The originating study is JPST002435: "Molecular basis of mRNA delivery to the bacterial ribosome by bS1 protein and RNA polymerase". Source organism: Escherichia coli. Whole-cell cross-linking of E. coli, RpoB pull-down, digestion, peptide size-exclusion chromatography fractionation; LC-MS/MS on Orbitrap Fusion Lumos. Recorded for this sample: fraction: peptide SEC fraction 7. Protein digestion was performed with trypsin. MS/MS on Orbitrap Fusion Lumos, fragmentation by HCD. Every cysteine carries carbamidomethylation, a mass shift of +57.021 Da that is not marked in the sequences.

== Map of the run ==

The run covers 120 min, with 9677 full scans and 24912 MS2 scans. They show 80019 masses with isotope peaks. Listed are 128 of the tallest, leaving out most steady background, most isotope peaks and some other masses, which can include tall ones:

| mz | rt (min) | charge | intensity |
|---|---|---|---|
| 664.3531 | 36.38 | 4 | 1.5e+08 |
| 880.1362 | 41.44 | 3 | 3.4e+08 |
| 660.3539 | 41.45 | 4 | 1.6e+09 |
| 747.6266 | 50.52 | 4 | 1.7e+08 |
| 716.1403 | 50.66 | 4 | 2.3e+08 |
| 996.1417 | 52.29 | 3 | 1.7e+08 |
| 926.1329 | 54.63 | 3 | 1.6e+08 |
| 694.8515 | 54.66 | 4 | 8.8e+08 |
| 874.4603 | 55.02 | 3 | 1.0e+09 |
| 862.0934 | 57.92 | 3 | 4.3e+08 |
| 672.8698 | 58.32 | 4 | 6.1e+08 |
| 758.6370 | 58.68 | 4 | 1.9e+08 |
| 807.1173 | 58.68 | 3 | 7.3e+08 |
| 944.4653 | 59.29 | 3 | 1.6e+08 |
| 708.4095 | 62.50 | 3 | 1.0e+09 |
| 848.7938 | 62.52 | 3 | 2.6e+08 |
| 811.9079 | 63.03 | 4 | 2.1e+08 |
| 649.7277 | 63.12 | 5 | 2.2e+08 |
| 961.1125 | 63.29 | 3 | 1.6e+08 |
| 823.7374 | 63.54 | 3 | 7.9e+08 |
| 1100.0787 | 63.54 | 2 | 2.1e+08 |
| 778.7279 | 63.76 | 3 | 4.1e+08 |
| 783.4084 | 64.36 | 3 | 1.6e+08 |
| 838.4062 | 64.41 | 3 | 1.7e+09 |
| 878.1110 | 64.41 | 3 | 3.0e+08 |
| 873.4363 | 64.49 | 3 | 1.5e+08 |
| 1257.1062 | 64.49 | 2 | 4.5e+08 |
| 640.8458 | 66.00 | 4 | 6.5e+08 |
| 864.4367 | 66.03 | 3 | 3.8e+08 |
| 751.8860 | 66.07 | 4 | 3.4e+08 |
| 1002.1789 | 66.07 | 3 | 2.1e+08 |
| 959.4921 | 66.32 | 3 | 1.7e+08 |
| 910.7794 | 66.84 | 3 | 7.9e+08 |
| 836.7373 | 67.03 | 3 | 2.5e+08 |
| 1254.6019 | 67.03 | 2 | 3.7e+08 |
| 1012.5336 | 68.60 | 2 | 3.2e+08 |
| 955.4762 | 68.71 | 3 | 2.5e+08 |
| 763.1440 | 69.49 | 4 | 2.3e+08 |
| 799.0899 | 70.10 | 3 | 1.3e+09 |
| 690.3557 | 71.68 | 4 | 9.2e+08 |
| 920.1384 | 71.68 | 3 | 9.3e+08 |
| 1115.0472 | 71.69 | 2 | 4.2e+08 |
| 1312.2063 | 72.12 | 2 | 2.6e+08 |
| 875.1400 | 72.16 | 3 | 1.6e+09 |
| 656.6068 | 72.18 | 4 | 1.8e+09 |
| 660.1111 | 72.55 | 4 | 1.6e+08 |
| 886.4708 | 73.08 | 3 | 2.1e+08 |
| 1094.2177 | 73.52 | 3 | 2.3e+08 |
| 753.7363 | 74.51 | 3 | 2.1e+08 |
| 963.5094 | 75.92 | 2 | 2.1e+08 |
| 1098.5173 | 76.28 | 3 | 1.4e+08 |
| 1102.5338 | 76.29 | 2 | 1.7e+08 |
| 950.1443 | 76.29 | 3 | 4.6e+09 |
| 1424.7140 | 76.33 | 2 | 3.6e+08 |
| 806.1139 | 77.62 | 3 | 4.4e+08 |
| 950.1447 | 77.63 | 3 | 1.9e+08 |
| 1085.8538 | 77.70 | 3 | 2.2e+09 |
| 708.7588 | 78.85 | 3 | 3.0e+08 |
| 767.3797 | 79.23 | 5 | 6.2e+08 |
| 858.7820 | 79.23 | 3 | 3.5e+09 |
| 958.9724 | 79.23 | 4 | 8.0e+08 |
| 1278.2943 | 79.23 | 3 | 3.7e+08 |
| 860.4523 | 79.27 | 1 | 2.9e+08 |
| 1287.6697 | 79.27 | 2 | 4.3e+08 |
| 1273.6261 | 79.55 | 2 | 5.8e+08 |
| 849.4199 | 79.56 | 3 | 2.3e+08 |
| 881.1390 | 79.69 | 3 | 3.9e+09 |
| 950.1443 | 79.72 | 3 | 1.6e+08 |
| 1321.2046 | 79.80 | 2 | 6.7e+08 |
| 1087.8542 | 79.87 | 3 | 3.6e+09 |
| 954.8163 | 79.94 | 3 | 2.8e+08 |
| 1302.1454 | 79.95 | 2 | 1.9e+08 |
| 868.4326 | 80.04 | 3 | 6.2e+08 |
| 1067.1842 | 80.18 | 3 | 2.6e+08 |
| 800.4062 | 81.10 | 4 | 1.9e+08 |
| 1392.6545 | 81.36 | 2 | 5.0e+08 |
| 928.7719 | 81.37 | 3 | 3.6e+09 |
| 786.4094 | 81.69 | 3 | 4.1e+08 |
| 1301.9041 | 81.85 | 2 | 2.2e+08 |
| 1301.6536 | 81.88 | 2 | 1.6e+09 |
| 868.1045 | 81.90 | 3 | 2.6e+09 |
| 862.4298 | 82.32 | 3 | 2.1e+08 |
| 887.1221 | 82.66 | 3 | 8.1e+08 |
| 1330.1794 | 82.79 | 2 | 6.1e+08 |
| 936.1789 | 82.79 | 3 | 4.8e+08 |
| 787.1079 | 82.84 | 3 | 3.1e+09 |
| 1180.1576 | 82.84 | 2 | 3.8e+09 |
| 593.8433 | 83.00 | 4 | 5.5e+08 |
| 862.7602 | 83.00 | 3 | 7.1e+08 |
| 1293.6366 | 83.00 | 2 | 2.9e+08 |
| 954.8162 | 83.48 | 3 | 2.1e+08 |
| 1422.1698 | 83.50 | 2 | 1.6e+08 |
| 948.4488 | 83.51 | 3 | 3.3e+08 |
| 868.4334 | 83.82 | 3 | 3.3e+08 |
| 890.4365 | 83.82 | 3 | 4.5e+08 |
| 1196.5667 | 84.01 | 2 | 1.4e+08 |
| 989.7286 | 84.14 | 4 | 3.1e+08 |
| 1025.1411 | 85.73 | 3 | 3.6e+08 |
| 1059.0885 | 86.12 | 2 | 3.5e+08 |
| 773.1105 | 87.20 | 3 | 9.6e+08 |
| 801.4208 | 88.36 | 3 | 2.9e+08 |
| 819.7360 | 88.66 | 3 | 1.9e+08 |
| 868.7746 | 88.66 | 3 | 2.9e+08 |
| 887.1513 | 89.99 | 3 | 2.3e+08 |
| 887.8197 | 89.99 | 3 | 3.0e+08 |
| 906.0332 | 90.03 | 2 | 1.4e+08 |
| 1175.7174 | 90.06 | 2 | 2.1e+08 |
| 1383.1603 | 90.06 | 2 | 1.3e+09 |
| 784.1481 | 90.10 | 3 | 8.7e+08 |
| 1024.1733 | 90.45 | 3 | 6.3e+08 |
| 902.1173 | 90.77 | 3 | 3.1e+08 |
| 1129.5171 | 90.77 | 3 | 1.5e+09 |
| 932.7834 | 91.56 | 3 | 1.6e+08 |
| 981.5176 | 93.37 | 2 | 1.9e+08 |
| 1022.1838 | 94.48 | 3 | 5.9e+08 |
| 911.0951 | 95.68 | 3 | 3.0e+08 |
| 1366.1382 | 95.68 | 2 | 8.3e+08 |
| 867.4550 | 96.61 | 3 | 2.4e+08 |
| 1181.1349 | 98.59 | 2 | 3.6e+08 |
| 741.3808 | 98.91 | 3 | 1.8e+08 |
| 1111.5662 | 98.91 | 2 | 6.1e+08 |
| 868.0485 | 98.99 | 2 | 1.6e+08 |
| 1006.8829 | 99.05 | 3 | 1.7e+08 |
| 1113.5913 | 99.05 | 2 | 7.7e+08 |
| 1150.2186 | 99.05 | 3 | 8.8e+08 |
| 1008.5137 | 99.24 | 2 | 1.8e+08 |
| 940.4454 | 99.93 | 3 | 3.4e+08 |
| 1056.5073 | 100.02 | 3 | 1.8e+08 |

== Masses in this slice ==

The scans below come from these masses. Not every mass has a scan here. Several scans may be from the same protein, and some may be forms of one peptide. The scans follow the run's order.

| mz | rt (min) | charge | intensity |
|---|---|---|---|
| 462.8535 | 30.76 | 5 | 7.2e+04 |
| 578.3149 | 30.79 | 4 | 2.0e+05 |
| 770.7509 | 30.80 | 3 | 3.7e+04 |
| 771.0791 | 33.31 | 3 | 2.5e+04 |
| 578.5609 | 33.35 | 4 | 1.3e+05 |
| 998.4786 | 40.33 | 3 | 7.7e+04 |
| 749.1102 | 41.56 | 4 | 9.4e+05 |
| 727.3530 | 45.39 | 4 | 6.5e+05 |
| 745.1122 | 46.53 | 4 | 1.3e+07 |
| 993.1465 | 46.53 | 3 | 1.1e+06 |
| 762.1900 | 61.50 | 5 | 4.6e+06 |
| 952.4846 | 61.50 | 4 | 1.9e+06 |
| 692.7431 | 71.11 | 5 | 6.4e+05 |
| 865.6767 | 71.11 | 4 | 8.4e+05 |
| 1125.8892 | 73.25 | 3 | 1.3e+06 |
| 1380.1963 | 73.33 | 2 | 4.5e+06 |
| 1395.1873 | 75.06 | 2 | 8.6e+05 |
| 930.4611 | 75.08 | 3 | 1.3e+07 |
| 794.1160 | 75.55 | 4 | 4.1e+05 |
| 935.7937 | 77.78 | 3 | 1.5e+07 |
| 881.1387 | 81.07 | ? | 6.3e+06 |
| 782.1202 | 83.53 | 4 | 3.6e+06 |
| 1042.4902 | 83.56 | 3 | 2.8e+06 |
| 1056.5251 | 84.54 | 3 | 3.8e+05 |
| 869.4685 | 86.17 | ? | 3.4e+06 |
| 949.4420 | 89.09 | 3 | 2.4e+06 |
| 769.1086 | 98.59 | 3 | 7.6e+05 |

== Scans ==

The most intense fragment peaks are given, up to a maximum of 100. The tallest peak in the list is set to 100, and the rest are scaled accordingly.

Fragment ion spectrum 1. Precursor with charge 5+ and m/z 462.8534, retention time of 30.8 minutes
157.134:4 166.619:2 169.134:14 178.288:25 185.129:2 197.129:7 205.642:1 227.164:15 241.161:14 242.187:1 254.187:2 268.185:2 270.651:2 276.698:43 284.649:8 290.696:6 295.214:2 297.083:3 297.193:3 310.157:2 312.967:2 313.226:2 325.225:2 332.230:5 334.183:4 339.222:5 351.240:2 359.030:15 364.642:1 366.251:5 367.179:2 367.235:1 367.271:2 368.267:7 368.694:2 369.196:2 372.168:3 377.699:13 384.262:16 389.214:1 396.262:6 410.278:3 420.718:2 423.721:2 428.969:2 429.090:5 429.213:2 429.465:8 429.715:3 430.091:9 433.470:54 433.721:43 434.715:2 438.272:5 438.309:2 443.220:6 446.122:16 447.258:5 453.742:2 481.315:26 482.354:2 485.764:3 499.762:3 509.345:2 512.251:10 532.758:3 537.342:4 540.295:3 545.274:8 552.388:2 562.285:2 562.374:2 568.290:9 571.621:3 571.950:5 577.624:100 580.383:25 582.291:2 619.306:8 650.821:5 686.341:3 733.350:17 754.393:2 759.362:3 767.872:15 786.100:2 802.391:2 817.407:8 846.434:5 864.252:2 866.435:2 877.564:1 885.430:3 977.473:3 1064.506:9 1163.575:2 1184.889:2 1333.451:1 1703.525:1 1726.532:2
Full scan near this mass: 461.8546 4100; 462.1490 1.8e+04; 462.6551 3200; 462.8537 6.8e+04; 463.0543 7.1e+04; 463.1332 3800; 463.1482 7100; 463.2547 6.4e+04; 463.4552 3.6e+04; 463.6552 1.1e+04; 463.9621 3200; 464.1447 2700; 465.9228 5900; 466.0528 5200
Peak identities: a2+ 157.134, y3++ 166.619, PV-CO internal 169.134, b2+ 185.129, PV internal 197.129, b5++ 241.161, LK internal 242.187, b6++ 290.696, b3-H2O+ 295.214, KAP internal 297.193, y6++ 310.157, b3+ 313.226, y3+ 332.230, b7++ 339.222, b4-H2O+ 366.251, y7++ 367.179, b4-NH3+ 367.235, YAH internal 372.168, b4+ 384.262, KAPV internal 396.262, LKAP internal 410.278, y8++ 423.721, y4+ 447.258, b5+ 481.315, y14+++ 512.251, y10++ 532.758, y15+++ 545.274, a6+ 552.388, y5+ 562.285, b6-H2O+ 562.374, PVYAH internal 568.290, y16+++ 577.624, b6+ 580.383, y11++ 582.291, y6+ 619.306, y12++ 650.821, y13++ 686.341, y7+ 733.350, y14-NH3++ 759.362, y14++ 767.872, y15++ 817.407, y8+ 846.434, y9+ 977.473, y10+ 1064.506, y11+ 1163.575
Peptide: ALKAPVPVYAHVSMINGDDGKK, probability 99%
Protein: Glutamate--tRNA ligase (gltX, Q8XBN2)

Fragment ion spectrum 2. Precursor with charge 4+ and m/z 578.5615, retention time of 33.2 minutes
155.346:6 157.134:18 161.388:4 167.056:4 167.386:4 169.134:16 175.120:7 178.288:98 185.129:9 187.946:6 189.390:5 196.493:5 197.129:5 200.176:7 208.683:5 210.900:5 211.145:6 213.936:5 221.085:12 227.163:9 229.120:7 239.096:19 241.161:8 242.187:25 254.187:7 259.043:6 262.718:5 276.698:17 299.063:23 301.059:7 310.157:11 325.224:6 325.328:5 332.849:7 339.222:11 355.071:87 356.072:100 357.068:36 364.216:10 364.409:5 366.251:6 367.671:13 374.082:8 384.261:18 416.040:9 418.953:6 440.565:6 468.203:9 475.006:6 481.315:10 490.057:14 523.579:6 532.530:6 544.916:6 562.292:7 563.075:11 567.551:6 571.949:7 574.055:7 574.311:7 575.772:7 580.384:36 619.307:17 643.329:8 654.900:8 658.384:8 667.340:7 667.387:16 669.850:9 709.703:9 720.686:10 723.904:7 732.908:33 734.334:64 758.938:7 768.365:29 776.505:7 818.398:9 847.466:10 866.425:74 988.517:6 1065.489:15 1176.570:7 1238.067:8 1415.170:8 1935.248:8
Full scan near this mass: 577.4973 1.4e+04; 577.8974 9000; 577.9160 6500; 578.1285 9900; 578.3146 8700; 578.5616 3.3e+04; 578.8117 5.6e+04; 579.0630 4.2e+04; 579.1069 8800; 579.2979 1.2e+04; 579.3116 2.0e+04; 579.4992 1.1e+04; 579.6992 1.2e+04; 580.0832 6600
Compared with scan 1, the neutral mass is about 0.99 Da heavier. Recurring here: that scan's b2+, b4+, b5+, b5++, b6+, b7++, y6+ and y6++. Shifted by that mass, divided by the ion's charge: scan 1's y7+ to 734.334, y7++ to 367.671, y10+ to 1065.489, y14++ to 768.365.
Peak identities: a2+ 157.134, b2+ 185.129, b5++ 241.161, y6++ 310.157, b7++ 339.222, b4-H2O+ 366.251, y7++ 367.671, b4+ 384.261, b5+ 481.315, y20++++ 532.530, precursor-H2O++++ 574.055, precursor-H2O++++ 13C 574.311, b6+ 580.384, y6+ 619.307, y18+++ 643.329, b13-H2O++ 658.384, b13++ 667.387, y20+++ 709.703, b14-H2O++ 723.904, b14++ 732.908, y7+ 734.334, y14++ 768.365, b8+ 776.505, y16++ 866.425, y10+ 1065.489
Peptide: ALKAPVPVYAHVSMIN[+0.9840]GDDGKK, probability 99%
Protein: Glutamate--tRNA ligase (gltX, Q8XBN2)

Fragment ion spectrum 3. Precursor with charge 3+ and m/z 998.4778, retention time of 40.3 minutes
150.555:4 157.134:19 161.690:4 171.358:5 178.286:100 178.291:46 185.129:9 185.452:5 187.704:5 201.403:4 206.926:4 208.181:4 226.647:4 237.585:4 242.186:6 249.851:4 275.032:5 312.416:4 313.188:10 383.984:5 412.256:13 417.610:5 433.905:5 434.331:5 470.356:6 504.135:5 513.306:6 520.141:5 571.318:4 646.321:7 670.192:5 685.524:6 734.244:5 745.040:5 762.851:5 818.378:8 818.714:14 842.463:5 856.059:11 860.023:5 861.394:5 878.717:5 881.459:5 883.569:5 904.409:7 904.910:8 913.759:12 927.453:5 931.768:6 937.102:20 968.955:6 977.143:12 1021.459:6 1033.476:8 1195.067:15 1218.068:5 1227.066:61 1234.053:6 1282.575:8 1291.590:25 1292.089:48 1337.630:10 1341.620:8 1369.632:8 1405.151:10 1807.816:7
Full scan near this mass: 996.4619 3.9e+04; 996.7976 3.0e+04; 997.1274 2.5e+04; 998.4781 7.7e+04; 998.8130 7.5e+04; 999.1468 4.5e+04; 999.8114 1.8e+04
Peak identities: a2+ 157.134, b2+ 185.129, b4+ 313.188, b5+ 412.256, PYQEK internal 646.321, y12++ 762.851, y7+ 842.463, y15++ 904.409, y15++ 13C 904.910, y24+++ 937.102, precursor-CH4SO+++ 977.143, y20-CH4SO++ 1195.067, y20-H2O++ 1218.068, y20++ 1227.066, y21-H2O++ 1282.575, y21++ 1291.590, y21++ 13C 1292.089, y23-CH4SO++ 1337.630, y23++ 1369.632, y24++ 1405.151, y15+ 1807.816
Peptide: AIAGVEPYQEKPGEEYM[+15.9949]NEAQLAHFR, probability 90%
Protein: RNA polymerase-binding transcription factor DksA (dksA, P0ABS3)

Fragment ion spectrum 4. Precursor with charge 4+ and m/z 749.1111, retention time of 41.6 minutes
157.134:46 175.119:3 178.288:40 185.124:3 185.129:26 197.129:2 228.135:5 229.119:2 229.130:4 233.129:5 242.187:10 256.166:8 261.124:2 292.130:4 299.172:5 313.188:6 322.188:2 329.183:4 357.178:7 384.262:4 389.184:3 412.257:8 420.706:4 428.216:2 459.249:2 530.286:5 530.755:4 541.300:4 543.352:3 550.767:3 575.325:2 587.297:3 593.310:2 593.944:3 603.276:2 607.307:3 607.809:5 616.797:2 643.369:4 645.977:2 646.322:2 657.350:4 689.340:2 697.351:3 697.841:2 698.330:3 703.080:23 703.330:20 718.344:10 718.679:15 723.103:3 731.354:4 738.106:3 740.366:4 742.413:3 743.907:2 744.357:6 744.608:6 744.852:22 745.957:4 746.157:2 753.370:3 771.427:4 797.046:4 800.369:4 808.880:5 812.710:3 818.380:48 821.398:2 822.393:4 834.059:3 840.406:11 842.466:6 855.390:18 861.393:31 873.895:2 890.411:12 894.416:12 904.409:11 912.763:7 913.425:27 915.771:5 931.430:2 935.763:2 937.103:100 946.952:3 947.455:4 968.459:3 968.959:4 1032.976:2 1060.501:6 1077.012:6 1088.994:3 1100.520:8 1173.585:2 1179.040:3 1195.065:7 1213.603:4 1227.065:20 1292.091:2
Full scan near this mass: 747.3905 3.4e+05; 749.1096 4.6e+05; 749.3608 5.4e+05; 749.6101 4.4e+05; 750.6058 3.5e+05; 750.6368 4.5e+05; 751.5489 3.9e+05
The same neutral mass as scan 3, in a different charge state. The peaks in common include scan 3's b2+, b4+, b5+, y7+, y15++, y20++ and y24+++.
Peak identities: a2+ 157.134, y1+ 175.119, b2+ 185.129, AGV internal 228.135, VE internal 229.119, PY-CO internal 233.129, b3+ 256.166, PY internal 261.124, YQ internal 292.130, b4+ 313.188, y2+ 322.188, AGVE internal 357.178, a5+ 384.262, PYQ internal 389.184, b5+ 412.257, y3+ 459.249, y4+ 530.286, b6+ 541.300, y15+++ 603.276, y10++ 616.797, y5+ 643.369, y16+++ 645.977, PYQEK internal 646.322, y11++ 698.330, y24++++ 703.080, y24++++ 13C 703.330, y25++++ 731.354, precursor-H2O++++ 744.608, precursor-NH3++++ 744.852, y6+ 771.427, y20+++ 818.380, y7+ 842.466, y21+++ 861.393, y22+++ 894.416, y15++ 904.409, y23+++ 913.425, y24+++ 937.103, y16++ 968.459, y16++ 13C 968.959, y17++ 1032.976, y20-CH4SO++ 1195.065, y20++ 1227.065
Peptide: AIAGVEPYQEKPGEEYM[+15.9949]NEAQLAHFR, probability 99%
Protein: RNA polymerase-binding transcription factor DksA (dksA, P0ABS3)

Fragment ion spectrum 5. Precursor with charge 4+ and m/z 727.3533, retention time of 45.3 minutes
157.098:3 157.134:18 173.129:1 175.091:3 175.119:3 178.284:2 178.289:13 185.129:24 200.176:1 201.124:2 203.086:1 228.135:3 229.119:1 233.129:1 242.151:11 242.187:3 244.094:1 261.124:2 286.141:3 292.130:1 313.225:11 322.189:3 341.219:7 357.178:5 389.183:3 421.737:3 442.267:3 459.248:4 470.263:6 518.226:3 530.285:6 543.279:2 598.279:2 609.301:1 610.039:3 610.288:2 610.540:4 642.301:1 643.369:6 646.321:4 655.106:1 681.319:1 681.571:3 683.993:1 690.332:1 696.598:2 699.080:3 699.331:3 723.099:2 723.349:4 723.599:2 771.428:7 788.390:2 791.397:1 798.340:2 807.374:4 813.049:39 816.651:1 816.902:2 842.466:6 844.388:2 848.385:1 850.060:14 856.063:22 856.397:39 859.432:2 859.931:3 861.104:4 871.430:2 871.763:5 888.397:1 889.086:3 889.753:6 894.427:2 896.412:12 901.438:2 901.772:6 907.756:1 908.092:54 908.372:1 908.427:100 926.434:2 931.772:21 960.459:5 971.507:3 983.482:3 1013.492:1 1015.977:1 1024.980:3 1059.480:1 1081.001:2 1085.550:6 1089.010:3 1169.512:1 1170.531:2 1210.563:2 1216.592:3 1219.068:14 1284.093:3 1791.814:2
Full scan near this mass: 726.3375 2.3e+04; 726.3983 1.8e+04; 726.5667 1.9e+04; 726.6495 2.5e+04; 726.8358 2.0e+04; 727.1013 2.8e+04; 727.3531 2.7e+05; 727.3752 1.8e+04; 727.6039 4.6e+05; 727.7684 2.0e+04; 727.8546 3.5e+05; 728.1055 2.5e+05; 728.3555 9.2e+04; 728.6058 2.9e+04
Relative to scan 4, the neutral mass is about 87.03 Da lighter. Shared peaks include scan 4's y1+, y2+, y3+, y4+, y5+, y6+ and y7+. Moved by the same mass, divided by the ion's charge: scan 4's y24+++ to 908.092 (y23+++ here), y24++++ to 681.319 (y23++++ here).
Peak identities: GV internal 157.098, a2+ 157.134, y1+ 175.119, b2+ 185.129, VE-CO internal 201.124, AGV internal 228.135, VE internal 229.119, PY-CO internal 233.129, b3+ 242.151, NE internal 244.094, PY internal 261.124, GVE internal 286.141, YQ internal 292.130, a4+ 313.225, y2+ 322.189, b4+ 341.219, AGVE internal 357.178, PYQ internal 389.183, y7++ 421.737, a5+ 442.267, y3+ 459.248, b5+ 470.263, EPYQ internal 518.226, y4+ 530.285, y9++ 543.279, y5+ 643.369, PYQEK internal 646.321, y23++++ 681.319, y23++++ 13C 681.571, y11++ 690.332, y24++++ 699.080, y24++++ 13C 699.331, precursor-NH3++++ 723.099, precursor-NH3++++ 13C 723.349, precursor-NH3++++ 13C2 723.599, y6+ 771.428, y20+++ 813.049, y7+ 842.466, y21+++ 856.063, y21+++ 13C 856.397, y22+++ 889.086, y15++ 896.412, y23+++ 908.092, y23+++ 13C 908.427, y24+++ 931.772, y16++ 960.459, y8+ 971.507, y17-H2O++ 1015.977, y17++ 1024.980, b19-H2O++ 1059.480, y9+ 1085.550, y18++ 1089.010, y20-NH3++ 1210.563, y10+ 1216.592, y20++ 1219.068, b23-H2O++ 1284.093, y15+ 1791.814
Peptide: IAGVEPYQEKPGEEYMNEAQLAHFR, probability 99%
Protein: RNA polymerase-binding transcription factor DksA (dksA, P0ABS3)

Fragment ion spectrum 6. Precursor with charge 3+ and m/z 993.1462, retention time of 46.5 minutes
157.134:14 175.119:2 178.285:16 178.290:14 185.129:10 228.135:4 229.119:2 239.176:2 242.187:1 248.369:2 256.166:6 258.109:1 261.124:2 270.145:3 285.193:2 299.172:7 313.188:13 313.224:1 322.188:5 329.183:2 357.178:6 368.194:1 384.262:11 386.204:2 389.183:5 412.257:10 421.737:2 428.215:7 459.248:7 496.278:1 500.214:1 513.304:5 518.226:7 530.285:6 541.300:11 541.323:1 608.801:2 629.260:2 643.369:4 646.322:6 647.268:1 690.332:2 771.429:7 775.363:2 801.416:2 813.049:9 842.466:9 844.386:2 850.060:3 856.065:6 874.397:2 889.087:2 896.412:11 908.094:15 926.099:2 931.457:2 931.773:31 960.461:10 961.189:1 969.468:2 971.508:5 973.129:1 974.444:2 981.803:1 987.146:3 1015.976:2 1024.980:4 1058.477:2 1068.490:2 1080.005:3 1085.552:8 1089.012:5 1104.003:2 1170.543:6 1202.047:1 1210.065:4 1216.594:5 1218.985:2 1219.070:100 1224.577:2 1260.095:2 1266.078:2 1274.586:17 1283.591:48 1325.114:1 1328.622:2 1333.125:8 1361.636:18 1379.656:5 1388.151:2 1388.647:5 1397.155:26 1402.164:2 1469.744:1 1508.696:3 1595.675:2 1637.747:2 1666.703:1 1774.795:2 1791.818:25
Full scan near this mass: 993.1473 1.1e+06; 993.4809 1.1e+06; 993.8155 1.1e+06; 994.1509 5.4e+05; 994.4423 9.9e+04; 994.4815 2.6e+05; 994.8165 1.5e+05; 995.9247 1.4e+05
Compared with scan 3, the neutral mass is about 15.99 Da lighter. Shared peaks include that scan's b2+, b4+, b5+ and y7+. Moved by the same mass, divided by the ion's charge: that scan's y15+ to 1791.818, y15++ to 896.412, y20++ to 1219.070, y21++ to 1283.591, y23++ to 1361.636.
Peak identities: a2+ 157.134, y1+ 175.119, b2+ 185.129, AGV internal 228.135, VE internal 229.119, b3+ 256.166, QE internal 258.109, PY internal 261.124, a4+ 285.193, b4+ 313.188, y2+ 322.188, AGVE internal 357.178, QEK-H2O internal 368.194, a5+ 384.262, QEK internal 386.204, PYQ internal 389.183, b5+ 412.257, y7++ 421.737, y3+ 459.248, a6+ 513.304, EPYQ internal 518.226, y4+ 530.285, b6+ 541.300, y10++ 608.801, y5+ 643.369, PYQEK internal 646.322, y11++ 690.332, y6+ 771.429, b8+ 801.416, y7+ 842.466, y15++ 896.412, y23+++ 908.094, y24+++ 931.773, y16++ 960.461, y25+++ 969.468, y8+ 971.508, precursor-H2O+++ 987.146, y17-H2O++ 1015.976, y17++ 1024.980, b19++ 1068.490, y18-H2O++ 1080.005, y9+ 1085.552, y18++ 1089.012, b20++ 1104.003, y19++ 1170.543, y20-H2O++ 1210.065, y10+ 1216.594, y20++ 1219.070, b22++ 1224.577, b23++ 1260.095, y21-H2O++ 1274.586, y21++ 1283.591, b24++ 1328.622, y22++ 1333.125, y23++ 1361.636, y11+ 1379.656, y24-H2O++ 1388.151, y24-NH3++ 1388.647, y24++ 1397.155, b25++ 1402.164, b14+ 1469.744, y12+ 1508.696, y13+ 1637.747, y15-NH3+ 1774.795, y15+ 1791.818
Peptide: AIAGVEPYQEKPGEEYMNEAQLAHFR, probability 99%
Protein: RNA polymerase-binding transcription factor DksA (dksA, P0ABS3)

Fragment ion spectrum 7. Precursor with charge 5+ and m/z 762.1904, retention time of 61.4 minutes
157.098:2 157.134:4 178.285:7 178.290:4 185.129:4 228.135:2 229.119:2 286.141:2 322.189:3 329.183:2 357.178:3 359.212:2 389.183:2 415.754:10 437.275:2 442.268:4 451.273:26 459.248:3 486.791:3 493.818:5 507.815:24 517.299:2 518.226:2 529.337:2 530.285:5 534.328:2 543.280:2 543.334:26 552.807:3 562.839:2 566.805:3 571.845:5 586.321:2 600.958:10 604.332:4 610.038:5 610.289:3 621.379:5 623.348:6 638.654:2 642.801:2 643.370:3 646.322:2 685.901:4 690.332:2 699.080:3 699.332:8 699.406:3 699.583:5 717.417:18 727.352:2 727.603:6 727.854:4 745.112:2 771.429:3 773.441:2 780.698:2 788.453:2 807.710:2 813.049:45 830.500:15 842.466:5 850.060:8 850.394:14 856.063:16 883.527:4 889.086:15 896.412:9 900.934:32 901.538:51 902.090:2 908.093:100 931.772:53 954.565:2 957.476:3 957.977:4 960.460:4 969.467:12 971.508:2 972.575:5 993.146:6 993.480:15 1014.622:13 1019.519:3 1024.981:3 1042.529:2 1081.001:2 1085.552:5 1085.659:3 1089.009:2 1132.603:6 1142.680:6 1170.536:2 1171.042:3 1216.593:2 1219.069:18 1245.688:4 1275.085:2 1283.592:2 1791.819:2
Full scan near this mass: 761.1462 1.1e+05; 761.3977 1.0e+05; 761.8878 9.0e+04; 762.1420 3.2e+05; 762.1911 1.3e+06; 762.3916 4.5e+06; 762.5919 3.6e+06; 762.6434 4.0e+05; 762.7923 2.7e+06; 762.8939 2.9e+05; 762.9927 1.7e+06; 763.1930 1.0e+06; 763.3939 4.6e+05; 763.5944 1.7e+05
Relative to scan 6, this peptide measures about 829.50 Da heavier. Recurring here: scan 6's y17++, y18++, y19++, y20++, y21++, y23+++, y24+++ and y25+++. Moved by the same mass: that scan's b2+ to 1014.622 (b10+ here), b3+ to 1085.659 (b11+ here), b4+ to 1142.680 (b12+ here).
Peak identities: GV internal 157.098, LA-CO internal 157.134, LA internal 185.129, AGV internal 228.135, VE internal 229.119, GVE internal 286.141, y2+ 322.189, AGVE internal 357.178, b7++ 359.212, PYQ internal 389.183, b8++ 415.754, b9-H2O++ 442.268, b9++ 451.273, y3+ 459.248, b10++ 507.815, b5+ 517.299, EPYQ internal 518.226, y4+ 530.285, b11-H2O++ 534.328, y9++ 543.280, b11++ 543.334, b12-H2O++ 562.839, b12++ 571.845, b6-H2O+ 586.321, b6+ 604.332, b13++ 621.379, y5+ 643.370, PYQEK internal 646.322, b14++ 685.901, y11++ 690.332, b7-H2O+ 699.406, b7+ 717.417, y6+ 771.429, y19+++ 780.698, y20+++ 813.049, b8+ 830.500, y7+ 842.466, y21+++ 856.063, b9-H2O+ 883.527, y22+++ 889.086, y15++ 896.412, b9+ 901.538, y23+++ 908.093, y24+++ 931.772, y16++ 960.460, y25+++ 969.467, y8+ 971.508, y26+++ 993.146, y26+++ 13C 993.480, b10+ 1014.622, y17++ 1024.981, y9+ 1085.552, b11+ 1085.659, y18++ 1089.009, b12+ 1142.680, y19++ 1170.536, y19++ 13C 1171.042, y10+ 1216.593, y20++ 1219.069, y21-NH3++ 1275.085, y21++ 1283.592, y15+ 1791.819
Peptide: KTSSLSILAIAGVEPYQEKPGEEYMNEAQLAHFR, probability 99%
Protein: RNA polymerase-binding transcription factor DksA (dksA, P0ABS3)

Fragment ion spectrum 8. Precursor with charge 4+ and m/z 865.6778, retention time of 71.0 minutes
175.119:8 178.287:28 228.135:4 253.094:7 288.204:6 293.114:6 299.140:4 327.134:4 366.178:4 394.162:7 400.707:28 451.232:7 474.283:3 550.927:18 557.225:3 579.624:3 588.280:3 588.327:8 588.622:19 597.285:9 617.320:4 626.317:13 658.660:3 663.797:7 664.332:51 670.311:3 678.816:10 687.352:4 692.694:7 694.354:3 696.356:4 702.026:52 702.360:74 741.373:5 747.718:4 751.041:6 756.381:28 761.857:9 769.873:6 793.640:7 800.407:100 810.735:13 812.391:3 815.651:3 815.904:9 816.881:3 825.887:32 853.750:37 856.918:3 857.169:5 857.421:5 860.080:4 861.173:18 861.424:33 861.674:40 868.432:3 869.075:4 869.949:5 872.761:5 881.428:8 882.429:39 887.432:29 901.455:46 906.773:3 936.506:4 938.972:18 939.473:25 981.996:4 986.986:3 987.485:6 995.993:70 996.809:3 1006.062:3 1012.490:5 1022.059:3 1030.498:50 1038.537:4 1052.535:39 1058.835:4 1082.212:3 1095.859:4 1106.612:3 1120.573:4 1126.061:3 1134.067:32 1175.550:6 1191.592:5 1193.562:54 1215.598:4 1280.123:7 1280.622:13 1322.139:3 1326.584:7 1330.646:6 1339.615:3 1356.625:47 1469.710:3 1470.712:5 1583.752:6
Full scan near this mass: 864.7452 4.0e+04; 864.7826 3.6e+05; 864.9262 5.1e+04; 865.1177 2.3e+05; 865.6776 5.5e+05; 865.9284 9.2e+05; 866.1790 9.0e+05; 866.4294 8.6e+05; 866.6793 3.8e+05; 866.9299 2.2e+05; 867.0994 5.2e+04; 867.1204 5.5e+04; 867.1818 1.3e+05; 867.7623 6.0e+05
Peak identities: y1+ 175.119, LN internal 228.135, b2+ 253.094, y2+ 288.204, YE internal 293.114, YY-CO internal 299.140, YY internal 327.134, b3+ 366.178, YET internal 394.162, y6++ 400.707, y7++ 451.232, y3+ 474.283, b15+++ 550.927, YYET internal 557.225, y9-H2O++ 588.280, y4+ 588.327, b16+++ 588.622, y9++ 597.285, b17+++ 626.317, b12++ 663.797, b18+++ 664.332, y10++ 678.816, b6+ 694.354, b19+++ 702.026, b19+++ 13C 702.360, b20+++ 756.381, b14++ 761.857, y6+ 800.407, b21+++ 810.735, b15-H2O++ 816.881, b15++ 825.887, b22+++ 853.750, precursor-H2O++++ 861.173, precursor-NH3++++ 861.424, precursor-NH3++++ 13C 861.674, b16++ 882.429, b23+++ 887.432, y7+ 901.455, b17++ 938.972, b17++ 13C 939.473, b18-H2O++ 986.986, b18-NH3++ 987.485, b18++ 995.993, y8-H2O+ 1012.490, y8+ 1030.498, b19++ 1052.535, b28+++ 1095.859, b20++ 1134.067, y9-H2O+ 1175.550, y9+ 1193.562, b21++ 1215.598, b22++ 1280.123, b22++ 13C 1280.622, b23-NH3++ 1322.139, b12+ 1326.584, b23++ 1330.646, y10+ 1356.625, y11+ 1469.710, y11+ 13C 1470.712, y12+ 1583.752
Peptide: DHLNTLGGEHHDPVQLLNIYYETPDNWLR, probability 99%
Protein: Inorganic triphosphatase (ygiF, P30871)

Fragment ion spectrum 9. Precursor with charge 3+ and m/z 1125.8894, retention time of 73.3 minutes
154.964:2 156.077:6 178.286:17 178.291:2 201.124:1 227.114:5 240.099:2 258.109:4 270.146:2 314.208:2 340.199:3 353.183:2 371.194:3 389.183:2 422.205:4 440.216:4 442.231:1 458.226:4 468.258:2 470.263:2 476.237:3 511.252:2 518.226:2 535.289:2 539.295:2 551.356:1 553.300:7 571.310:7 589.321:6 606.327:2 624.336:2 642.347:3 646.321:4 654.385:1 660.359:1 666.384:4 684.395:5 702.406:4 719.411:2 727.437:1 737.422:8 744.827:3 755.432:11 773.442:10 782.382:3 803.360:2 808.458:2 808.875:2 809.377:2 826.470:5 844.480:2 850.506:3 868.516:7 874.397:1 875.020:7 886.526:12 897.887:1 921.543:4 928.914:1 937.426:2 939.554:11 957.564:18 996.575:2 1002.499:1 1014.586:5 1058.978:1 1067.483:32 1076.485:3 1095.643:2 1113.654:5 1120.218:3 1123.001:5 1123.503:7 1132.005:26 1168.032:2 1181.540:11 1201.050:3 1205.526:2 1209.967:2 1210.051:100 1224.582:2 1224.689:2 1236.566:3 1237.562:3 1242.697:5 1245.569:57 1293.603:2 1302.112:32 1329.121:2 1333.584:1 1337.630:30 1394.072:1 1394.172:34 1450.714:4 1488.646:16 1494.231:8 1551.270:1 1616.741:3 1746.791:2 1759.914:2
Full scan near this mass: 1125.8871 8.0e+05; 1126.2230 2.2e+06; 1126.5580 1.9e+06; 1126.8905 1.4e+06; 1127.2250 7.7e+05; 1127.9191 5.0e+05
Peak identities: y1+ 156.077, SL internal 201.124, y2+ 227.114, b3-H2O+ 258.109, LSI internal 314.208, y3+ 340.199, b4-H2O+ 371.194, PYQ internal 389.183, EAQL internal 442.231, b5-H2O+ 458.226, y4+ 468.258, b5+ 476.237, EPYQ internal 518.226, y5+ 539.295, b6-H2O+ 571.310, b6+ 589.321, PYQEK internal 646.321, b7-H2O+ 684.395, b7+ 702.406, y13++ 744.827, b8-H2O+ 755.432, b8+ 773.442, y7+ 782.382, y14++ 808.875, y14++ 13C 809.377, b9-H2O+ 868.516, b9+ 886.526, y16-NH3++ 928.914, y16++ 937.426, b10-H2O+ 939.554, b10+ 957.564, b11-H2O+ 996.575, b11+ 1014.586, y18-NH3++ 1058.978, y18++ 1067.483, y9+ 1076.485, b12-H2O+ 1095.643, b12+ 1113.654, precursor-NH3+++ 1120.218, y19-H2O++ 1123.001, y19-H2O++ 13C 1123.503, y19++ 1132.005, y20++ 1181.540, y21-H2O++ 1201.050, y10+ 1205.526, y21++ 1210.051, b13-H2O+ 1224.689, y22-H2O++ 1236.566, b13+ 1242.697, y22++ 1245.569, y23-NH3++ 1293.603, y23++ 1302.112, y24-NH3++ 1329.121, y24++ 1337.630, y25++ 1394.172, y26++ 1450.714, y13+ 1488.646, y27++ 1494.231, y14+ 1616.741, b17+ 1759.914
Peptide: TSSLSILAIAGVEPYQEKPGEEYMNEAQLAH, probability 99%
Protein: RNA polymerase-binding transcription factor DksA (dksA, P0ABS3)

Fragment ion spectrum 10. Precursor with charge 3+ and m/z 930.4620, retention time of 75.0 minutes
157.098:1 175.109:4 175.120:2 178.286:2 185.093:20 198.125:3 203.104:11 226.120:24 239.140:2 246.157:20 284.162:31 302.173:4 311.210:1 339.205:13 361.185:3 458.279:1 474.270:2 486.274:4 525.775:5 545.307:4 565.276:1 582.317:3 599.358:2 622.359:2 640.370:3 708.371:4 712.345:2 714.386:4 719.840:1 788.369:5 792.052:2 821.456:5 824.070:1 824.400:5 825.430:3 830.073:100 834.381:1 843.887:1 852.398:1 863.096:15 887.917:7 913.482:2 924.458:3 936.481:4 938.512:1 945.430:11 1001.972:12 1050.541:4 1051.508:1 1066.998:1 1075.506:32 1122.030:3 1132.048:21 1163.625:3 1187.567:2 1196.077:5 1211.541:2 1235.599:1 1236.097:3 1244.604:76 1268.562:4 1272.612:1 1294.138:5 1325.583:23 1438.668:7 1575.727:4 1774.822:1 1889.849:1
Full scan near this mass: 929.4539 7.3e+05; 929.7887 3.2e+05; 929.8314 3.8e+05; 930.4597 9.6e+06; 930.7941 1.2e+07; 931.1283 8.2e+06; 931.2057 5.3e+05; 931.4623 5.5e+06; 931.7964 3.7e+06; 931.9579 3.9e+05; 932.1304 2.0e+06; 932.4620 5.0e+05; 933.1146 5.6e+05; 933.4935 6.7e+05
Peak identities: a2+ 175.109, y1+ 175.120, b2-H2O+ 185.093, PQ-CO internal 198.125, b2+ 203.104, PQ internal 226.120, y2+ 246.157, b3-H2O+ 284.162, b3+ 302.173, PQI internal 339.205, y3+ 361.185, y4+ 474.270, PQIF internal 486.274, y5+ 545.307, PQIFI internal 599.358, b6-H2O+ 622.359, b6+ 640.370, y6+ 708.371, PQIFID internal 714.386, y13++ 719.840, y14++ 788.369, y7+ 821.456, y22+++ 830.073, y15-NH3++ 843.887, y15++ 852.398, y23+++ 863.096, y16++ 887.917, precursor-H2O+++ 924.458, y8+ 936.481, y17++ 945.430, y18++ 1001.972, y9+ 1051.508, y19-NH3++ 1066.998, y19++ 1075.506, y20++ 1132.048, y21-NH3++ 1187.567, y21++ 1196.077, y10+ 1211.541, y22-H2O++ 1235.599, y22-NH3++ 1236.097, y22++ 1244.604, y11+ 1268.562, b23++ 1272.612, y23++ 1294.138, y12+ 1325.583, y13+ 1438.668, y14+ 1575.727, y16+ 1774.822, y17+ 1889.849
Peptide: TTVPQIFIDAQHIGGCDDLYALDAR, probability 99%
Protein: Glutaredoxin 3 (grxC, P0AC64)

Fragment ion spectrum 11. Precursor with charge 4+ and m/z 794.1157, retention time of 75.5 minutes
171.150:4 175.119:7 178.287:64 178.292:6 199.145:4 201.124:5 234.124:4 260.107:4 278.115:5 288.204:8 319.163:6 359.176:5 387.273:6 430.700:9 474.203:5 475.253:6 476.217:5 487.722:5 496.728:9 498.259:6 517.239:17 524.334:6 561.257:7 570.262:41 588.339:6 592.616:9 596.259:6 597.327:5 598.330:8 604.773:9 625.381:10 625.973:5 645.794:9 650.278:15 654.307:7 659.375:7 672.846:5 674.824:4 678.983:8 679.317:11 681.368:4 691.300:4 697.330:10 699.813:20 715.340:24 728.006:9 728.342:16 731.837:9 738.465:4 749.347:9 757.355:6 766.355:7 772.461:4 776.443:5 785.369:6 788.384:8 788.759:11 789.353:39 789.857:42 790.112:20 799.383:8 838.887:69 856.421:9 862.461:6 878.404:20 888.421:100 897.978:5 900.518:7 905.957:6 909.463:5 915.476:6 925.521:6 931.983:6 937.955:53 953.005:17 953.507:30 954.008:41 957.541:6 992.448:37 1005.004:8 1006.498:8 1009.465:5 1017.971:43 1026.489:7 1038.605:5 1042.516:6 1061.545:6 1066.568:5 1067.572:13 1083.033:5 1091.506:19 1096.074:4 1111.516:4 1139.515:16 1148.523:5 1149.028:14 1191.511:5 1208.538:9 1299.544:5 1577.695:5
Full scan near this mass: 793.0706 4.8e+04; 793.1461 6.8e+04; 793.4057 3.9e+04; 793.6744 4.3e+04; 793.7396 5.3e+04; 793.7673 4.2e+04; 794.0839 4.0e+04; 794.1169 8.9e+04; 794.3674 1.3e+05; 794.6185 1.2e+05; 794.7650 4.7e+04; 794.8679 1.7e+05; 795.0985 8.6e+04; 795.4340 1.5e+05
Peak identities: VV-CO internal 171.150, y1+ 175.119, VV internal 199.145, CV internal 260.107, YN internal 278.115, y2+ 288.204, CVV internal 359.176, y3+ 387.273, b8-H2O++ 430.700, PTYN internal 476.217, b9-H2O++ 487.722, b9++ 496.728, b5+ 517.239, y4+ 524.334, b10-H2O++ 561.257, b10++ 570.262, y14+++ 592.616, y5+ 625.381, b11++ 650.278, y16+++ 678.983, y16+++ 13C 679.317, b12-NH3++ 691.300, b7-H2O+ 697.330, b12++ 699.813, b7+ 715.340, y17+++ 728.006, y17+++ 13C 728.342, y11++ 731.837, y6+ 738.465, b13++ 749.347, y12-CH4SO++ 757.355, y12++ 789.353, precursor-NH3++++ 789.857, precursor-NH3++++ 13C 790.112, y13++ 838.887, y14-CH4SO++ 856.421, b8+ 878.404, y14++ 888.421, y15-CH4SO++ 905.957, y15++ 937.955, b9+ 992.448, y16-NH3++ 1009.465, y16++ 1017.971, y17++ 1091.506, a10+ 1111.516, b10+ 1139.515, y18++ 1148.523, b11+ 1299.544, y12+ 1577.695
Peptide: RTDGSPTYNFCVVVDDW[+31.9898]DM[+15.9949]EITHVIR, probability 85%
Protein: Glutamate--tRNA ligase (gltX, Q8XBN2)

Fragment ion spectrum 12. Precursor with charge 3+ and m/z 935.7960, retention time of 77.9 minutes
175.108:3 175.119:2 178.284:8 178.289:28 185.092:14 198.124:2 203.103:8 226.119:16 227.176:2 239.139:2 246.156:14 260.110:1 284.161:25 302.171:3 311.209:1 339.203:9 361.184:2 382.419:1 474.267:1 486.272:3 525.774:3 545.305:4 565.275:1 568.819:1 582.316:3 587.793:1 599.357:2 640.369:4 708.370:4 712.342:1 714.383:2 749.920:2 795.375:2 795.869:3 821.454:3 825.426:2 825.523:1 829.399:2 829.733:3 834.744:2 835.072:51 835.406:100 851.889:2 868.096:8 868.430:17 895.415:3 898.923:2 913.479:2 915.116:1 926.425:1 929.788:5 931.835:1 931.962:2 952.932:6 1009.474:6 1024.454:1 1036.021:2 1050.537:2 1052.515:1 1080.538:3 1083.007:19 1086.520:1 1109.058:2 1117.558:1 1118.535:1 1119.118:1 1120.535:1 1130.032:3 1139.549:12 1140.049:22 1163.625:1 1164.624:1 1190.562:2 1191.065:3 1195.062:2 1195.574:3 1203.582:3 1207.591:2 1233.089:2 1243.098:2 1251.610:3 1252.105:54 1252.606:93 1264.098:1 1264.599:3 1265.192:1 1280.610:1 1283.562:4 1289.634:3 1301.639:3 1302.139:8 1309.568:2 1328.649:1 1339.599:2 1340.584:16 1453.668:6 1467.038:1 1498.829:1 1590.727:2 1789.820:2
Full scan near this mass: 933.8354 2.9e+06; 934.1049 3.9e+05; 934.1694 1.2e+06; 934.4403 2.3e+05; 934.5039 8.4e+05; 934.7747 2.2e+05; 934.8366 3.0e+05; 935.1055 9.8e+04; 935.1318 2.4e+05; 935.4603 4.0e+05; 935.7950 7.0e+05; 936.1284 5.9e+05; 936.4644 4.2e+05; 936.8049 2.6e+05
Peak identities: a2+ 175.108, y1+ 175.119, b2-H2O+ 185.092, b2+ 203.103, y2+ 246.156, b3-H2O+ 284.161, b3+ 302.171, PQI internal 339.203, y3+ 361.184, y4+ 474.267, PQIF internal 486.272, y5+ 545.305, PQIFI internal 599.357, b6+ 640.369, y6+ 708.370, PQIFID internal 714.383, y7+ 821.454, y22+++ 835.406, y23+++ 868.430, precursor-H2O+++ 929.788, y20++ 1140.049, y21-H2O++ 1195.062, y22++ 1252.606, b23++ 1280.610, y23++ 1302.139
Peptide: TTVPQIFIDAQH[+15.9949]IGGCDDLYALDAR, probability 35%
Protein: Glutaredoxin 3 (grxC, P0AC64), if the peptide is right

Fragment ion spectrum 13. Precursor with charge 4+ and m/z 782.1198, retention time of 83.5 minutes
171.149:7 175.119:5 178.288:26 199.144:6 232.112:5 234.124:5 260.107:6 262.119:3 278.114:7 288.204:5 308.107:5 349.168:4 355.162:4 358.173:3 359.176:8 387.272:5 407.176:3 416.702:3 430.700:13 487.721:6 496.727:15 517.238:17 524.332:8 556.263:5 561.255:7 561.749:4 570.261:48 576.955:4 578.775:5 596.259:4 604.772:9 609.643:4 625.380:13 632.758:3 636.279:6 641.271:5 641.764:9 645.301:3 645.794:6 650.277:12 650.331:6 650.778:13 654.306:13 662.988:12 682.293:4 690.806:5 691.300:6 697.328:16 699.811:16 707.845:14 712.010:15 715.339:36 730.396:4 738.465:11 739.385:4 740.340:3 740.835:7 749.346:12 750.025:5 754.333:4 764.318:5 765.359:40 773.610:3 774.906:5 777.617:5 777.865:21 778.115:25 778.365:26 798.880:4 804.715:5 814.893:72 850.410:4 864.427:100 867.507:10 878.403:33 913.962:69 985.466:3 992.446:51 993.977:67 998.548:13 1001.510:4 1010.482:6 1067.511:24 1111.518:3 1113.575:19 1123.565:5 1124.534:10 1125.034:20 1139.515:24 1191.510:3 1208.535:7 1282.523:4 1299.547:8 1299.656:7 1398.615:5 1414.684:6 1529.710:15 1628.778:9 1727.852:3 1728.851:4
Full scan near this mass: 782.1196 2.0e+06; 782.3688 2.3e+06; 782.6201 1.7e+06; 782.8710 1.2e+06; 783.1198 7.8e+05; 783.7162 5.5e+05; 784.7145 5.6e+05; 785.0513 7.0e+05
Compared with scan 11, this peptide measures about 47.98 Da lighter. The peaks in common include scan 11's b12++, b13++, y1+, y2+, y3+, y4+, y5+ and y6+. Shifted by that mass, divided by the ion's charge: scan 11's y11++ to 707.845, y12+ to 1529.710, y12++ to 765.359, y13++ to 814.893, y14++ to 864.427.
Peak identities: VV-CO internal 171.149, y1+ 175.119, VV internal 199.144, CV-CO internal 232.112, NF-CO internal 234.124, CV internal 260.107, NF internal 262.119, YN internal 278.114, y2+ 288.204, FC internal 308.107, b7-H2O++ 349.168, b7++ 358.173, CVV internal 359.176, y3+ 387.272, FCV internal 407.176, b8-H2O++ 430.700, b9-H2O++ 487.721, b9++ 496.727, b5+ 517.238, y4+ 524.332, b10-H2O++ 561.255, b10-NH3++ 561.749, b10++ 570.261, y15+++ 609.643, y5+ 625.380, b11-H2O++ 641.271, b11-NH3++ 641.764, b11++ 650.277, y10++ 650.331, b11++ 13C 650.778, y16+++ 662.988, b12-H2O++ 690.806, b12-NH3++ 691.300, b7-H2O+ 697.328, b12++ 699.811, y11++ 707.845, y17+++ 712.010, b7+ 715.339, y6+ 738.465, b13-H2O++ 740.340, b13-NH3++ 740.835, b13++ 749.346, y18+++ 750.025, y12++ 765.359, precursor-H2O++++ 777.617, precursor-NH3++++ 777.865, precursor-NH3++++ 13C 778.115, precursor-NH3++++ 13C2 778.365, b14++ 798.880, y13++ 814.893, a8+ 850.410, y14++ 864.427, y7+ 867.507, b8+ 878.403, y15++ 913.962, y16-NH3++ 985.466, b9+ 992.446, y16++ 993.977, y8+ 998.548, y17++ 1067.511, a10+ 1111.518, y9+ 1113.575, y18++ 1124.534, y18++ 13C 1125.034, b10+ 1139.515, b11-NH3+ 1282.523, b11+ 1299.547, y10+ 1299.656, b12+ 1398.615, y11+ 1414.684, y12+ 1529.710, y13+ 1628.778, y14+ 1727.852, y14+ 13C 1728.851
Peptide: RTDGSPTYNFCVVVDDWDMEITHVIR, probability 99%
Protein: Glutamate--tRNA ligase (gltX, Q8XBN2)

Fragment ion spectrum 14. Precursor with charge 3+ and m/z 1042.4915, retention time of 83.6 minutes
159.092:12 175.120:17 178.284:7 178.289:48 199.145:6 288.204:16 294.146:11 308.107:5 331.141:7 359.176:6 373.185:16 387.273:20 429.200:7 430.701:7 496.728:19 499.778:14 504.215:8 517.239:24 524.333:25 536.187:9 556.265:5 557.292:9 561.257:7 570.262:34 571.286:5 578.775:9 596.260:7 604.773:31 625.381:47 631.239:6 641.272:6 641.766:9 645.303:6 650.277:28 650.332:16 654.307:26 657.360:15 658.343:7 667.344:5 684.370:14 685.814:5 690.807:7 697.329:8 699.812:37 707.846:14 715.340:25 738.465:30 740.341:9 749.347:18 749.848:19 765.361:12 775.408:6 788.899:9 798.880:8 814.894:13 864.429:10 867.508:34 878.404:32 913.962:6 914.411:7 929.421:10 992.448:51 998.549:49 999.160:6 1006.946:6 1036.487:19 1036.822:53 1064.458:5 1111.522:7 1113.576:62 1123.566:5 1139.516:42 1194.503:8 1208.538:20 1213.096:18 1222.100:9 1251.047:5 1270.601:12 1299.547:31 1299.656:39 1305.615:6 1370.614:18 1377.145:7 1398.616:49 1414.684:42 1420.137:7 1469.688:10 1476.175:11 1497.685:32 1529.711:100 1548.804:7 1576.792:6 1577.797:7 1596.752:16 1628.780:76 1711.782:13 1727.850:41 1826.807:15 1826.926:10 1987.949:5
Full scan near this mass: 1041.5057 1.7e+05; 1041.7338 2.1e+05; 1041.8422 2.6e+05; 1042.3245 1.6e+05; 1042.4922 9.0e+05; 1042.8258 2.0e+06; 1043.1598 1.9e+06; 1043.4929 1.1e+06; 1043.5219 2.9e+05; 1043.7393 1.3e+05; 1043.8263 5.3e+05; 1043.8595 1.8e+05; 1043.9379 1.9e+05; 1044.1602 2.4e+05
The same neutral mass as scan 13, in a different charge state and at about the same time. Recurring here: that scan's y11++, y12+, y12++, y13+, y13++, y14+, y14++ and y15++.
Peak identities: Imm-W 159.092, y1+ 175.120, VV internal 199.145, y2+ 288.204, FC internal 308.107, CVV internal 359.176, b3+ 373.185, y3+ 387.273, VVDD internal 429.200, b8-H2O++ 430.701, b9++ 496.728, y8++ 499.778, b5+ 517.239, y4+ 524.333, y9++ 557.292, b10-H2O++ 561.257, b10++ 570.262, y5+ 625.381, b11-H2O++ 641.272, b11-NH3++ 641.766, b11++ 650.277, y10++ 650.332, b12-H2O++ 690.807, b7-H2O+ 697.329, b12++ 699.812, y11++ 707.846, b7+ 715.340, y6+ 738.465, b13-H2O++ 740.341, b13++ 749.347, b13++ 13C 749.848, y12++ 765.361, b14++ 798.880, y13++ 814.894, y14++ 864.429, y7+ 867.508, b8+ 878.404, y15++ 913.962, b9+ 992.448, y8+ 998.549, b17++ 1006.946, precursor-H2O+++ 1036.487, precursor-NH3+++ 1036.822, b18++ 1064.458, a10+ 1111.522, y9+ 1113.576, b10+ 1139.516, b20++ 1194.503, b21++ 1251.047, b11+ 1299.547, y10+ 1299.656, a12+ 1370.614, y23++ 1377.145, b12+ 1398.616, y11+ 1414.684, a13+ 1469.688, b25++ 1476.175, b13+ 1497.685, y12+ 1529.711, b14+ 1596.752, y13+ 1628.780, b15+ 1711.782, y14+ 1727.850, b16+ 1826.807, y15+ 1826.926
Peptide: RTDGSPTYNFCVVVDDWDMEITHVIR, probability 99%
Protein: Glutamate--tRNA ligase (gltX, Q8XBN2)

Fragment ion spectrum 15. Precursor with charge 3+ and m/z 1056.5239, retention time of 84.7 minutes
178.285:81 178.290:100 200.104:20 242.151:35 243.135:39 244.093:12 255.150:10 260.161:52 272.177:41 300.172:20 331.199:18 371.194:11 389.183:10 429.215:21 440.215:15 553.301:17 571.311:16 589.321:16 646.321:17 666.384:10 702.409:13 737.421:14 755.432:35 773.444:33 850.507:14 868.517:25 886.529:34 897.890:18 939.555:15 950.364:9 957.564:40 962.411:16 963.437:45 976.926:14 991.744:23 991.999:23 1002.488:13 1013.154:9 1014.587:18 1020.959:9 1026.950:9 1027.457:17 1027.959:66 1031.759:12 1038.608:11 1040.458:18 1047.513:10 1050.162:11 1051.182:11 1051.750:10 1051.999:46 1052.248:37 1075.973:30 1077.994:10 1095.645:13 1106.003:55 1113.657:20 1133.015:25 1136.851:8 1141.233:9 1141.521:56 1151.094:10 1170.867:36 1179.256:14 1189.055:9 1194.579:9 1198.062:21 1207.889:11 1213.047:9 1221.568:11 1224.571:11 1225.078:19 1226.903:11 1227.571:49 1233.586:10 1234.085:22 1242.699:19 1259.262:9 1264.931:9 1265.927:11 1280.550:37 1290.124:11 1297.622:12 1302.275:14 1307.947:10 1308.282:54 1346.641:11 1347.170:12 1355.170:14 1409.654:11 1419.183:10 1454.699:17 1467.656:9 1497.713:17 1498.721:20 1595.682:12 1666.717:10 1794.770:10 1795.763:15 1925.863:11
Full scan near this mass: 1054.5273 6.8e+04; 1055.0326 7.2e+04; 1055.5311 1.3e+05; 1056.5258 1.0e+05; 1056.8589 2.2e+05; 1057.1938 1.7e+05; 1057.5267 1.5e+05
Relative to scan 9, the neutral mass is about 208.10 Da lighter. Recurring here: that scan's b6+, b7+, b8+, b9+, b10+, b11+, b12+ and b13+. Shifted by that mass, divided by the ion's charge: that scan's y4+ to 260.161 (y2+ here), y5+ to 331.199 (y3+ here), y13+ to 1280.550 (y11+ here), y18++ to 963.437 (y16++ here), y19++ to 1027.959 (y17++ here).
Peak identities: AQ internal 200.104, y2-H2O+ 242.151, y2-NH3+ 243.135, NE internal 244.093, y2+ 260.161, y3+ 331.199, b4-H2O+ 371.194, PYQ internal 389.183, b6-H2O+ 571.311, b6+ 589.321, PYQEK internal 646.321, b7+ 702.409, b8-H2O+ 755.432, b8+ 773.444, b9-H2O+ 868.517, b9+ 886.529, b10-H2O+ 939.555, b10+ 957.564, y16++ 963.437, b11+ 1014.587, y17++ 1027.959, b12-H2O+ 1095.645, y19++ 1106.003, b12+ 1113.657, y20-NH3++ 1133.015, y20++ 1141.521, y21-H2O++ 1189.055, y21++ 1198.062, y22-H2O++ 1224.571, y22-NH3++ 1225.078, y22++ 1233.586, y22++ 13C 1234.085, b13+ 1242.699, y11+ 1280.550, y23++ 1290.124, b26++ 1419.183, b27++ 1454.699, y16+ 1925.863
Peptide: TSSLSILAIAGVEPYQEKPGEEYMNEAQL, probability 90%
Protein: RNA polymerase-binding transcription factor DksA (dksA, P0ABS3)

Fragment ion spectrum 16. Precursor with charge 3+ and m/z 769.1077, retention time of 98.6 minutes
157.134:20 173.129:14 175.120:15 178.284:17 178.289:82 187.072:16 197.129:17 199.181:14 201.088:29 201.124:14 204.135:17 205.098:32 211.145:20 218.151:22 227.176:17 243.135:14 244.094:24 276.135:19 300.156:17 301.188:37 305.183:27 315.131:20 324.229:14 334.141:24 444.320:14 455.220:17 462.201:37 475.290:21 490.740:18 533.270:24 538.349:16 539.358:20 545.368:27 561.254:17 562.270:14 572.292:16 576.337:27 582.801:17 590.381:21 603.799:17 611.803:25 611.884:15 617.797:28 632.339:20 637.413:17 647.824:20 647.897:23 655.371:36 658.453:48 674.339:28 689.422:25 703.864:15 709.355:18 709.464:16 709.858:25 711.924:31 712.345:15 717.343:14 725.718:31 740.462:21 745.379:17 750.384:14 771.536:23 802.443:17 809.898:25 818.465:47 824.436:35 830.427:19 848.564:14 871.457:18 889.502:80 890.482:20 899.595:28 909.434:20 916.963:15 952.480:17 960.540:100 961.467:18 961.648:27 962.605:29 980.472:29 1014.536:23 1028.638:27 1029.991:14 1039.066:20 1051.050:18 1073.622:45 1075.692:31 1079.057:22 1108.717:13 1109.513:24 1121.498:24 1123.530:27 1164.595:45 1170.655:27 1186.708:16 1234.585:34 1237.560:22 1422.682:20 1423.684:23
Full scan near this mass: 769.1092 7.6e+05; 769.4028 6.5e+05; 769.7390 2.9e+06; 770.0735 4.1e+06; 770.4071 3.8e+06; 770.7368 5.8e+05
Peak identities: y7++ 455.220, y9++ 533.270, y10++ 582.801, b10-H2O++ 611.884, y7+ 909.434, b8+ 1028.638, y10+ 1164.595
Peptide: [+42.0106]-GLWLKIFKIVVGENENYLK, probability 25%; alternatively GLWLKIFK[+42.0106]IVVGENENYLK, probability 10%
Protein: Uncharacterized protein (Z5199, A0A7Z2FD74), if the peptide is right

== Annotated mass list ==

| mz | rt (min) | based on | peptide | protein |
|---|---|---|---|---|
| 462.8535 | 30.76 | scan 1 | ALKAPVPVYAHVSMINGDDGKK | gltX |
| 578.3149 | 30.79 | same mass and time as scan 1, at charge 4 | ALKAPVPVYAHVSMINGDDGKK | gltX |
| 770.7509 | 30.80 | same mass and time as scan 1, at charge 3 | ALKAPVPVYAHVSMINGDDGKK | gltX |
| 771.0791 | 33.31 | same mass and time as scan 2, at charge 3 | ALKAPVPVYAHVSMIN[+0.9840]GDDGKK | gltX |
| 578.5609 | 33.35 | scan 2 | ALKAPVPVYAHVSMIN[+0.9840]GDDGKK | gltX |
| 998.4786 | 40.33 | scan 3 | AIAGVEPYQEKPGEEYM[+15.9949]NEAQLAHFR | dksA |
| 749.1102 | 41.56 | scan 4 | AIAGVEPYQEKPGEEYM[+15.9949]NEAQLAHFR | dksA |
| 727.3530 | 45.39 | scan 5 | IAGVEPYQEKPGEEYMNEAQLAHFR | dksA |
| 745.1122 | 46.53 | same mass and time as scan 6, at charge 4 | AIAGVEPYQEKPGEEYMNEAQLAHFR | dksA |
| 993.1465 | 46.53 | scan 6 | AIAGVEPYQEKPGEEYMNEAQLAHFR | dksA |
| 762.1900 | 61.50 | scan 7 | KTSSLSILAIAGVEPYQEKPGEEYMNEAQLAHFR | dksA |
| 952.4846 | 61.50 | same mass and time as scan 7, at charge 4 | KTSSLSILAIAGVEPYQEKPGEEYMNEAQLAHFR | dksA |
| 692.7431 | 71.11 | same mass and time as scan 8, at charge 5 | DHLNTLGGEHHDPVQLLNIYYETPDNWLR | ygiF |
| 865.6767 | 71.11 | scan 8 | DHLNTLGGEHHDPVQLLNIYYETPDNWLR | ygiF |
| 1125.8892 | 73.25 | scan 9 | TSSLSILAIAGVEPYQEKPGEEYMNEAQLAH | dksA |
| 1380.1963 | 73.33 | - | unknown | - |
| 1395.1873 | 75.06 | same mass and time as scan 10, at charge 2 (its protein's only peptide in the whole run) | TTVPQIFIDAQHIGGCDDLYALDAR | grxC (rests on one peptide) |
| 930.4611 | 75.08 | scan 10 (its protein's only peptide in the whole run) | TTVPQIFIDAQHIGGCDDLYALDAR | grxC (rests on one peptide) |
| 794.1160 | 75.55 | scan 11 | RTDGSPTYNFCVVVDDW[+31.9898]DM[+15.9949]EITHVIR | gltX |
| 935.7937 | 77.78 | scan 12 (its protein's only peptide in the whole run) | TTVPQIFIDAQH[+15.9949]IGGCDDLYALDAR (only a guess) | grxC, if the peptide is right (rests on one peptide) |
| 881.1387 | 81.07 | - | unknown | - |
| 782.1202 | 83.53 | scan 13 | RTDGSPTYNFCVVVDDWDMEITHVIR | gltX |
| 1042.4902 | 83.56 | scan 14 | RTDGSPTYNFCVVVDDWDMEITHVIR | gltX |
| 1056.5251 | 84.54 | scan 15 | TSSLSILAIAGVEPYQEKPGEEYMNEAQL | dksA |
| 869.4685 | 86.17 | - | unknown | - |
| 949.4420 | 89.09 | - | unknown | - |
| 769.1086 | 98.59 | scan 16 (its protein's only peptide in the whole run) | [+42.0106]-GLWLKIFKIVVGENENYLK (only a guess) | Uncharacterized protein (A0A7Z2FD74), if the peptide is right (rests on one peptide) |

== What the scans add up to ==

- Scans 1, 2, 11, 13 and 14: 2 peptides of Glutamate--tRNA ligase (gltX, Q8XBN2). These scans cover residues 174-199 and 216-237 of its 471 residues.
- Scans 3, 4, 5, 6, 7, 9 and 15: 5 peptides of RNA polymerase-binding transcription factor DksA (dksA, P0ABS3). These scans cover residues 8-41 of its 151 residues.